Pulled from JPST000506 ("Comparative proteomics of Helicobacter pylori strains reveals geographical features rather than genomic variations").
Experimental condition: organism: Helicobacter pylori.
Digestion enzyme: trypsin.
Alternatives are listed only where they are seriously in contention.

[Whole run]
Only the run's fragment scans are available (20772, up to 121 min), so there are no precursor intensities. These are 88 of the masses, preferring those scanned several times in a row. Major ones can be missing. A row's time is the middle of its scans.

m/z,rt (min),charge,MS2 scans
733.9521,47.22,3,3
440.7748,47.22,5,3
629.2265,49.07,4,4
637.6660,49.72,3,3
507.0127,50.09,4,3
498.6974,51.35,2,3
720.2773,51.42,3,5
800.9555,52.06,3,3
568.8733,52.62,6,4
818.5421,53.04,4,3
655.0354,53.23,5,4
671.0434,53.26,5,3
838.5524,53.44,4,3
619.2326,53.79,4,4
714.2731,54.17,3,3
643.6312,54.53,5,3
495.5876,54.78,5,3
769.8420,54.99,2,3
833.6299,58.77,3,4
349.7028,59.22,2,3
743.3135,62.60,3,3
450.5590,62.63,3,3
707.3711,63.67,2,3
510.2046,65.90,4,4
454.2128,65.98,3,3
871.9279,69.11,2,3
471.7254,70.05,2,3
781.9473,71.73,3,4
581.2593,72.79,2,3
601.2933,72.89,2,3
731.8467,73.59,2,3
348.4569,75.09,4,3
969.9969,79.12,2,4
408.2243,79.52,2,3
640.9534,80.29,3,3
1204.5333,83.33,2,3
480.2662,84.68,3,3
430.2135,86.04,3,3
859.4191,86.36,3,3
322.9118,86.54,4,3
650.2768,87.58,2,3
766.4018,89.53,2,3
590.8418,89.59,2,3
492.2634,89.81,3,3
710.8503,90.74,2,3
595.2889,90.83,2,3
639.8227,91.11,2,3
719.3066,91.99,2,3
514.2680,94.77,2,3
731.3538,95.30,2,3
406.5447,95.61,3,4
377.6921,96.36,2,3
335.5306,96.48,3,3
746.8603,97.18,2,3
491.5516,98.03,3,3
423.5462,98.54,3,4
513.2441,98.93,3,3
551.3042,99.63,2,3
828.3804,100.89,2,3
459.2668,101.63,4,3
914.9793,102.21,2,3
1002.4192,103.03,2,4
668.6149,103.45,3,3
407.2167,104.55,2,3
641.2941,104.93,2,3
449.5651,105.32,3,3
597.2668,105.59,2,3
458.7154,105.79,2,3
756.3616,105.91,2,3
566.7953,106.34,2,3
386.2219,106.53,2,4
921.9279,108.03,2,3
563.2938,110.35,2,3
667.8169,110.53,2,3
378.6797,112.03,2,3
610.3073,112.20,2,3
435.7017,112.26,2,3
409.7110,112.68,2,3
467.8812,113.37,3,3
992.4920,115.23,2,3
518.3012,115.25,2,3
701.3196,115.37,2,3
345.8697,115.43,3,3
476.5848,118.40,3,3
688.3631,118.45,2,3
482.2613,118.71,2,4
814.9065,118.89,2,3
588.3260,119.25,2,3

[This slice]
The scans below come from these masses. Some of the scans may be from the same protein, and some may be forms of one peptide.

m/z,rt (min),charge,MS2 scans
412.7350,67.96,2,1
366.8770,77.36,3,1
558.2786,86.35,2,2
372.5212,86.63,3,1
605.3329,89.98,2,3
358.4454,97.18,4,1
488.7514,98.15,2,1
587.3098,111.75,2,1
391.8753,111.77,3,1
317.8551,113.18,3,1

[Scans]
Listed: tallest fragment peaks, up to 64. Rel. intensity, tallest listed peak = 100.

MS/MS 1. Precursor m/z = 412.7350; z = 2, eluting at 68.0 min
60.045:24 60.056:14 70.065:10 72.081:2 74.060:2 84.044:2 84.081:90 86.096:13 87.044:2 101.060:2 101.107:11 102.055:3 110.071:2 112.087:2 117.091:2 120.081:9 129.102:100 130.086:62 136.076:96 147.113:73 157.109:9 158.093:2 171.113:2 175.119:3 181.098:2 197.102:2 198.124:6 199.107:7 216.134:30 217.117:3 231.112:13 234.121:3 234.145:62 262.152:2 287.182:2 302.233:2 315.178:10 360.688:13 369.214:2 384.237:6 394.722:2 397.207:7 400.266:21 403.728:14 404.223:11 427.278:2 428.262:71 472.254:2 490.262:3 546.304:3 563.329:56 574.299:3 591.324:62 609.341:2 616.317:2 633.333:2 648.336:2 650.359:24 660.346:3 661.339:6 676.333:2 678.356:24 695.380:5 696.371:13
Annotated peaks: 147.113 = y1 | 234.145 = y2 | 397.207 = y3 | 315.178 = b3 | 428.262 = b4 | 591.324 = b5 | 678.356 = b6 | 129.102 = y1-H2O | 130.086 = y1-NH3 | 216.134 = y2-H2O | 217.117 = y2-NH3 | 197.102 = b2-NH3 | 574.299 = b5-NH3 | 660.346 = b6-H2O | 287.182 = a3 | 400.266 = a4 | 563.329 = a5 | 650.359 = a6 | 403.728 = precursor-H2O++ | 404.223 = precursor-NH3++ | 60.045 = imm. S | 74.060 = imm. T | 84.081 = imm. K-NH3 | 86.096 = imm. L/I | 101.107 = imm. K | 112.087 = imm. R-NH3 | 136.076 = imm. Y
Candidate peptides:
  RGTLYSK (good, 90%)
Source protein: tRNA 2-thiocytidine(32) synthetase TtcA (B0X69_00150, A0A4Y4XCN1)

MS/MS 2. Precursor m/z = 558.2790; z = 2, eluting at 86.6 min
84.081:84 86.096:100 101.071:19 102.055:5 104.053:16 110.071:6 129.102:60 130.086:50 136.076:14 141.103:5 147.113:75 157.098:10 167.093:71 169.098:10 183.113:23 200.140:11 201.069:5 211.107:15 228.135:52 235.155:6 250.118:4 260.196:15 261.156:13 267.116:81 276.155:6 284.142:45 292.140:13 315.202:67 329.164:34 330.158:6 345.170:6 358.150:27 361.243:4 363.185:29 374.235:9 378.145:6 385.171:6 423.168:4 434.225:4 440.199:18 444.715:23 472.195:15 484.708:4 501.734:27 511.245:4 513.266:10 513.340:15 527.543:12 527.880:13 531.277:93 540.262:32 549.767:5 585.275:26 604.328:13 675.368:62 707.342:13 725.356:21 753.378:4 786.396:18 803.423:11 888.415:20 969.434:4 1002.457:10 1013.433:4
Annotated peaks: 147.113 = y1 | 276.155 = y2 | 363.185 = y3 | 434.225 = y4 | 531.277 = y5 | 725.356 = y6 | 888.415 = y7 | 444.715 = y7++ | 1002.457 = y8 | 501.734 = y8++ | 228.135 = b2 | 585.275 = b4 | 753.378 = b6 | 969.434 = b8 | 129.102 = y1-H2O | 130.086 = y1-NH3 | 345.170 = y3-H2O | 513.266 = y5-H2O | 707.342 = y6-H2O | 211.107 = b2-NH3 | 284.142 = b4-H2O++ | 200.140 = a2 | 549.767 = precursor-NH3++ | 141.103 = internal-PA-CO | 169.098 = internal-PA | 292.140 = internal-H[Carbamidomethyl]P | 330.158 = internal-YH[Carbamidomethyl]-CO | 358.150 = internal-YH[Carbamidomethyl] | 385.171 = internal-PASE | 472.195 = internal-NYH[Carbamidomethyl] | 84.081 = imm. K-NH3 | 86.096 = imm. L/I | 102.055 = imm. E | 110.071 = imm. H | 136.076 = imm. Y
Candidate peptides:
  LNYH[Carbamidomethyl]PASEK (good, 90%)
Source protein: Neuraminyllactose-binding hemagglutinin (hpaA, Q48261)

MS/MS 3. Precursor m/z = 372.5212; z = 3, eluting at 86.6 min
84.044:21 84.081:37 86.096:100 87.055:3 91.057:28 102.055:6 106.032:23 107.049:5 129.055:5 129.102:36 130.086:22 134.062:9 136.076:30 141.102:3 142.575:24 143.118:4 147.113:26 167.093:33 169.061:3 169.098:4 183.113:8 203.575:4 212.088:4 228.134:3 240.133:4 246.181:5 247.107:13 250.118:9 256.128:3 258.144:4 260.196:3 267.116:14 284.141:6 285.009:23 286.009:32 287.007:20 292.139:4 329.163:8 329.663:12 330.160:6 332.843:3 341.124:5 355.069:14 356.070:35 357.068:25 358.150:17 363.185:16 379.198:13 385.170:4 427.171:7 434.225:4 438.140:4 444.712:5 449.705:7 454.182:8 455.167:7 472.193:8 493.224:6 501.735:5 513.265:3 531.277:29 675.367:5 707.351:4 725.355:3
Same neutral mass as scan 2, at another charge and at about the same time. Shared peaks include that scan's b2, y1, y3, y4, y5, y6, y7++ and y8++.
Annotated peaks: 147.113 = y1 | 363.185 = y3 | 434.225 = y4 | 531.277 = y5 | 725.355 = y6 | 444.712 = y7++ | 501.735 = y8++ | 228.134 = b2 | 129.102 = y1-H2O | 130.086 = y1-NH3 | 258.144 = y2-H2O | 513.265 = y5-H2O | 707.351 = y6-H2O | 493.224 = y8-NH3++ | 256.128 = internal-PAS | 385.170 = internal-PASE | 472.193 = internal-NYH[Carbamidomethyl] | 84.044 = imm. E-H2O | 84.081 = imm. K-NH3 | 86.096 = imm. L/I | 87.055 = imm. N | 102.055 = imm. E | 136.076 = imm. Y
Candidate peptides:
  LNYH[Carbamidomethyl]PASEK (good, 90%)
Source protein: Neuraminyllactose-binding hemagglutinin (hpaA, Q48261)

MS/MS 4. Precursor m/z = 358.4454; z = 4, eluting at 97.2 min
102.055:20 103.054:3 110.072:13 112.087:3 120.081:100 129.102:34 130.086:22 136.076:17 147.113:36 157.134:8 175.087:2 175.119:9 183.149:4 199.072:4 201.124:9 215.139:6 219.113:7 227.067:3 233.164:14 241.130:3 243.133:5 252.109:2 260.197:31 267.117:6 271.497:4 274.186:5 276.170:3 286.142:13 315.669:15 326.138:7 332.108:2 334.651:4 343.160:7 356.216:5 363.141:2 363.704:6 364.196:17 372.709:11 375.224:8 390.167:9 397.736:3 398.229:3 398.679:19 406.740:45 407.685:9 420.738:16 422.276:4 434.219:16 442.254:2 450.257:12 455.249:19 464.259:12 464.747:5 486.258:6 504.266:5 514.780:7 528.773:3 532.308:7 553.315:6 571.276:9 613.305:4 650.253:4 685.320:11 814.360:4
Annotated peaks: 147.113 = y1 | 260.197 = y2 | 375.224 = y3 | 504.266 = y4 | 315.669 = b5++ | 364.196 = b6++ | 243.133 = b6+++ | 420.738 = b7++ | 464.259 = b8++ | 528.773 = b9++ | 129.102 = y1-H2O | 130.086 = y1-NH3 | 486.258 = y4-H2O | 241.130 = b2-NH3 | 613.305 = b5-NH3 | 455.249 = b8-H2O++ | 332.108 = internal-SED | 102.055 = imm. E | 112.087 = imm. R-NH3
Candidate peptides:
  TRESRPISEDIK (firm, 99%)
Source protein: a variant or close relative of DNA gyrase subunit B (gyrB, P55992)

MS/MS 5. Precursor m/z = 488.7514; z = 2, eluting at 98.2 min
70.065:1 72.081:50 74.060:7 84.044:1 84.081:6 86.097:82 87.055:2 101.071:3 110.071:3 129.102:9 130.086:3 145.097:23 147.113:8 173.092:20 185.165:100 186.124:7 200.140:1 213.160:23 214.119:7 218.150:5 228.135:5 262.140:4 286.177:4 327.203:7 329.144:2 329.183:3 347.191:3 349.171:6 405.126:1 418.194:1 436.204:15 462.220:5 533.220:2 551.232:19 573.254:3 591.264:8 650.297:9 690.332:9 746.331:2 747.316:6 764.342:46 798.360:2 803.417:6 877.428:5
Annotated peaks: 147.113 = y1 | 262.140 = y2 | 349.171 = y3 | 436.204 = y4 | 551.232 = y5 | 650.297 = y6 | 764.342 = y7 | 877.428 = y8 | 213.160 = b2 | 327.203 = b3 | 129.102 = y1-H2O | 130.086 = y1-NH3 | 418.194 = y4-H2O | 533.220 = y5-H2O | 746.331 = y7-H2O | 747.316 = y7-NH3 | 185.165 = a2 | 186.124 = internal-NV-CO | 200.140 = internal-IN-CO | 214.119 = internal-NV | 228.135 = internal-IN | 329.144 = internal-NVD | 405.126 = internal-DSSD | 72.081 = imm. V | 84.081 = imm. K-NH3 | 86.097 = imm. L/I | 87.055 = imm. N
Candidate peptides:
  VINVDSSDK (firm, 99%)
Source protein: a variant or close relative of Neuraminyllactose-binding hemagglutinin (hpaA, Q48261)

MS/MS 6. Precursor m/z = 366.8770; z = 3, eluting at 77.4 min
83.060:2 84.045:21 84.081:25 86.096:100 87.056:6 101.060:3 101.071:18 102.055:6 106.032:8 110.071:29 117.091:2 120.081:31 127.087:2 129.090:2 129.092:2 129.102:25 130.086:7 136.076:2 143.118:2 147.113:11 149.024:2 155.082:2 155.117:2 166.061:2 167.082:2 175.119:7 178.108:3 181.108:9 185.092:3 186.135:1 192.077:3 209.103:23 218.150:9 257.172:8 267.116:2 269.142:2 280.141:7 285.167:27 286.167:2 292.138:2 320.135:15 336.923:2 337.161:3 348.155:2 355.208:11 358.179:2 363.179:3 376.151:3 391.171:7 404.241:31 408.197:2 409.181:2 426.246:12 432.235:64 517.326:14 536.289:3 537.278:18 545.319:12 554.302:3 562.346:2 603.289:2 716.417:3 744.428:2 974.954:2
Annotated peaks: 147.113 = y1 | 218.150 = y2 | 355.208 = y3 | 178.108 = y3++ | 426.246 = y4 | 554.302 = y5 | 285.167 = b2 | 432.235 = b3 | 545.319 = b4 | 129.102 = y1-H2O | 130.086 = y1-NH3 | 537.278 = y5-NH3 | 269.142 = y5-NH3++ | 186.135 = a1 | 257.172 = a2 | 404.241 = a3 | 517.326 = a4 | 181.108 = internal-AH-CO | 209.103 = internal-AH | 280.141 = internal-AHA | 337.161 = internal-QAH | 408.197 = internal-QAHA | 84.045 = imm. Q-NH3 | 84.081 = imm. K-NH3 | 86.096 = imm. L/I | 101.071 = imm. Q | 110.071 = imm. H | 120.081 = imm. F
Candidate peptides:
  [Carbamidomethyl]-RAFIQAHAK (fair, 65%)
  none of these (speculative, 35%)
Source protein: DNA gyrase subunit B (gyrB, P55992), if the peptide is right

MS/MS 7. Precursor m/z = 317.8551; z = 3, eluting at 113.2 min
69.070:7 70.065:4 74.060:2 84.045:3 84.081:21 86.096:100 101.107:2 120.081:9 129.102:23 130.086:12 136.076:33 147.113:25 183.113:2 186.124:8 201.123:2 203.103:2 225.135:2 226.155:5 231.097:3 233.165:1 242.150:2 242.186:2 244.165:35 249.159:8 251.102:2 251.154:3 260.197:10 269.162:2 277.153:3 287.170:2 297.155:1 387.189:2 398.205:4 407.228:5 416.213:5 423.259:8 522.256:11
Annotated peaks: 147.113 = y1 | 74.060 = y1++ | 260.197 = y2 | 423.259 = y3 | 186.124 = b2 | 287.170 = b3 | 416.213 = b4 | 129.102 = y1-H2O | 130.086 = y1-NH3 | 242.186 = y2-H2O | 269.162 = b3-H2O | 398.205 = b4-H2O | 203.103 = internal-TE-CO | 231.097 = internal-TE | 249.159 = internal-IY-CO | 277.153 = internal-IY | 84.045 = imm. E-H2O | 84.081 = imm. K-NH3 | 86.096 = imm. L/I | 101.107 = imm. K | 136.076 = imm. Y
Candidate peptides:
  GKTEIYLK (firm, 99%)
Source protein: DNA gyrase subunit B (gyrB, P55992)

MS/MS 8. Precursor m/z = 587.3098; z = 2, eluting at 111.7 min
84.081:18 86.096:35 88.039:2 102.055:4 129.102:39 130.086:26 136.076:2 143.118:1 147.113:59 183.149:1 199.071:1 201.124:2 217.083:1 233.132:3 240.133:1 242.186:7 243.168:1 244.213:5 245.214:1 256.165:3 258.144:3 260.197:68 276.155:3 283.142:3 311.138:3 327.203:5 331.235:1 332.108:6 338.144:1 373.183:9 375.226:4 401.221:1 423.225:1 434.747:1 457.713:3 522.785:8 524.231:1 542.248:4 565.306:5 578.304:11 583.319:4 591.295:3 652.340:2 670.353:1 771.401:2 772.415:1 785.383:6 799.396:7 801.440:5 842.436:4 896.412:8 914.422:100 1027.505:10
Against scan 4, the neutral mass is about 257.15 Da lighter. The peaks in common include scan 4's y1, y2 and y3.
Annotated peaks: 147.113 = y1 | 260.197 = y2 | 375.226 = y3 | 591.295 = y5 | 801.440 = y7 | 401.221 = y7++ | 522.785 = y9++ | 217.083 = b2 | 373.183 = b3 | 583.319 = b5 | 670.353 = b6 | 799.396 = b7 | 914.422 = b8 | 457.713 = b8++ | 1027.505 = b9 | 129.102 = y1-H2O | 130.086 = y1-NH3 | 242.186 = y2-H2O | 243.168 = y2-NH3 | 199.071 = b2-H2O | 565.306 = b5-H2O | 652.340 = b6-H2O | 896.412 = b8-H2O | 102.055 = a1 | 771.401 = a7 | 578.304 = precursor-H2O++ | 201.124 = internal-IS | 332.108 = internal-SED | 542.248 = internal-PISED | 84.081 = imm. K-NH3 | 86.096 = imm. L/I | 88.039 = imm. D
Candidate peptides:
  ESRPISEDIK (firm, 99%)
Source protein: DNA gyrase subunit B (gyrB, P55992)

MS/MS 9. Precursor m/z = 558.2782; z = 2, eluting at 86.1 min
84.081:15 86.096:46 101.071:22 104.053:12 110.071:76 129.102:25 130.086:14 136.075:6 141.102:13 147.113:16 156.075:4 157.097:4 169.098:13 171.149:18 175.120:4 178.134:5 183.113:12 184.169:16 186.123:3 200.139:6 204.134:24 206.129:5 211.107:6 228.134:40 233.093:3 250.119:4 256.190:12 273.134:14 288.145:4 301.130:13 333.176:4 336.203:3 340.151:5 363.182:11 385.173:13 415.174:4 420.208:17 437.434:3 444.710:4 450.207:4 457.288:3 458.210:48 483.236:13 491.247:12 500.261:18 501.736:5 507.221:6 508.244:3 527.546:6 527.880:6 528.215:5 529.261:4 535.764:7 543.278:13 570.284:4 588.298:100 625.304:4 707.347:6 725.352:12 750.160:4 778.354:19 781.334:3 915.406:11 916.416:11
Same neutral mass as scan 3, in a different charge state. A modification may sit on another residue here, which would move the fragments between the two sites. The peaks in common include scan 3's b2, y1, y6, y7++ and y8++.
Annotated peaks: 147.113 = y1 | 333.176 = y2 | 420.208 = y3 | 491.247 = y4 | 588.298 = y5 | 725.352 = y6 | 363.182 = y6++ | 444.710 = y7++ | 501.736 = y8++ | 228.134 = b2 | 625.304 = b5 | 129.102 = y1-H2O | 130.086 = y1-NH3 | 570.284 = y5-H2O | 707.347 = y6-H2O | 211.107 = b2-NH3 | 200.139 = a2 | 141.102 = internal-PA-CO | 169.098 = internal-PA | 273.134 = internal-YH-CO | 301.130 = internal-YH | 415.174 = internal-NYH | 84.081 = imm. K-NH3 | 86.096 = imm. L/I | 110.071 = imm. H | 136.075 = imm. Y
Candidate peptides:
  LNYHPASE[Carbamidomethyl]K (fair, 75%)
  none of these (speculative, 25%)
Source protein: Neuraminyllactose-binding hemagglutinin (hpaA, Q48261), if the peptide is right

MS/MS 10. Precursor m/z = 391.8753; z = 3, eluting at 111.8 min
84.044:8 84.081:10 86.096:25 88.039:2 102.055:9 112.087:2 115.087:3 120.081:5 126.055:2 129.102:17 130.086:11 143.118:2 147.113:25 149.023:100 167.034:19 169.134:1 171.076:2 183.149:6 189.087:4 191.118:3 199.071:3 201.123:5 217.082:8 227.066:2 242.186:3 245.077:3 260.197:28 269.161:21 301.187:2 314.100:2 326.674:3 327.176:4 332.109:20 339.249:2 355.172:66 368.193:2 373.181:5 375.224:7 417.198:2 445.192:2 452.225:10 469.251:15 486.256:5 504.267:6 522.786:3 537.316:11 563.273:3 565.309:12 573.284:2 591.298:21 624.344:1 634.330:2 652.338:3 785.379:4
The same neutral mass as scan 8, at another charge and at about the same time. Recurring here: scan 8's b2, b3, y1, y2, y3, y5 and y9++.
Annotated peaks: 147.113 = y1 | 260.197 = y2 | 375.224 = y3 | 504.267 = y4 | 591.298 = y5 | 522.786 = y9++ | 217.082 = b2 | 373.181 = b3 | 129.102 = y1-H2O | 130.086 = y1-NH3 | 242.186 = y2-H2O | 486.256 = y4-H2O | 573.284 = y5-H2O | 199.071 = b2-H2O | 355.172 = b3-H2O | 452.225 = b4-H2O | 565.309 = b5-H2O | 652.338 = b6-H2O | 326.674 = b6-H2O++ | 102.055 = a1 | 189.087 = a2 | 201.123 = internal-IS | 227.066 = internal-ED-H2O | 245.077 = internal-ED | 314.100 = internal-SED-H2O | 332.109 = internal-SED | 445.192 = internal-ISED | 84.044 = imm. E-H2O | 84.081 = imm. K-NH3 | 86.096 = imm. L/I | 88.039 = imm. D | 112.087 = imm. R-NH3
Candidate peptides:
  ESRPISEDIK (firm, 99%)
Source protein: DNA gyrase subunit B (gyrB, P55992)

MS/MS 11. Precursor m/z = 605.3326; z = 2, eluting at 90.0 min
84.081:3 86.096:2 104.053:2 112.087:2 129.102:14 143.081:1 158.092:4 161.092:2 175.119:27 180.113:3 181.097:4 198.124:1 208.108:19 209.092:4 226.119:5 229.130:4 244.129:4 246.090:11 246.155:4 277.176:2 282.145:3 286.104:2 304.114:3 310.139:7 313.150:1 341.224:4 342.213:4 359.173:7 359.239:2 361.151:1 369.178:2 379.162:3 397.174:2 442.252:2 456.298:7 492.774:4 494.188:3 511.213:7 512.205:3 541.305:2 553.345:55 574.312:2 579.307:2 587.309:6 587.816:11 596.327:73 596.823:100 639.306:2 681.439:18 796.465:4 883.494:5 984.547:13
Annotated peaks: 175.119 = y1 | 246.155 = y2 | 359.239 = y3 | 456.298 = y4 | 553.345 = y5 | 277.176 = y5++ | 681.439 = y6 | 341.224 = y6++ | 796.465 = y7 | 883.494 = y8 | 442.252 = y8++ | 984.547 = y9 | 492.774 = y9++ | 541.305 = y10++ | 226.119 = b2 | 158.092 = y1-NH3 | 229.130 = y2-NH3 | 342.213 = y3-NH3 | 208.108 = b2-H2O | 209.092 = b2-NH3 | 310.139 = b3-NH3 | 397.174 = b4-NH3 | 511.213 = b5-H2O | 512.205 = b5-NH3 | 639.306 = b6-H2O | 369.178 = b7-NH3++ | 198.124 = a2 | 596.327 = precursor-H2O++ | 596.823 = precursor-NH3++ | 244.129 = internal-DK | 286.104 = internal-TSD-H2O | 304.114 = internal-TSD | 84.081 = imm. K-NH3 | 86.096 = imm. L/I | 112.087 = imm. R-NH3
Candidate peptides:
  QPTSDKPPIAR (firm, 99%)
Source protein: tRNA 2-thiocytidine(32) synthetase TtcA (B0X69_00150, A0A4Y4XCN1)

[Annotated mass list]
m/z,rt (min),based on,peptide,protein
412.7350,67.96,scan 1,RGTLYSK,tRNA 2-thiocytidine(32) synthetase TtcA (A0A4Y4XCN1)
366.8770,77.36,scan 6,[Carbamidomethyl]-RAFIQAHAK (uncertain),"gyrB, if the peptide is right"
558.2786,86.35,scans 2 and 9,LNYH[Carbamidomethyl]PASEK,hpaA
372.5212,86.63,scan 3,LNYH[Carbamidomethyl]PASEK,hpaA
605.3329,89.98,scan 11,QPTSDKPPIAR,tRNA 2-thiocytidine(32) synthetase TtcA (A0A4Y4XCN1)
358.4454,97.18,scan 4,TRESRPISEDIK,a variant or close relative of gyrB
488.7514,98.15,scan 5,VINVDSSDK,a variant or close relative of hpaA
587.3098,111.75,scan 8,ESRPISEDIK,gyrB
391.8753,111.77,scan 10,ESRPISEDIK,gyrB
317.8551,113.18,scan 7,GKTEIYLK,gyrB

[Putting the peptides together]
- Scans 1 and 11: 2 peptides of tRNA 2-thiocytidine(32) synthetase TtcA (B0X69_00150, A0A4Y4XCN1). These scans cover residues 116-122 and 202-212 of its 253 residues.
- Scans 2, 3 and 5: 2 peptides of Neuraminyllactose-binding hemagglutinin (hpaA, Q48261) or of its close relatives. Scan 9 may belong here too.
- Scans 4, 7, 8 and 10: 3 peptides of DNA gyrase subunit B (gyrB, P55992) or of its close relatives. Scan 6 may belong here too.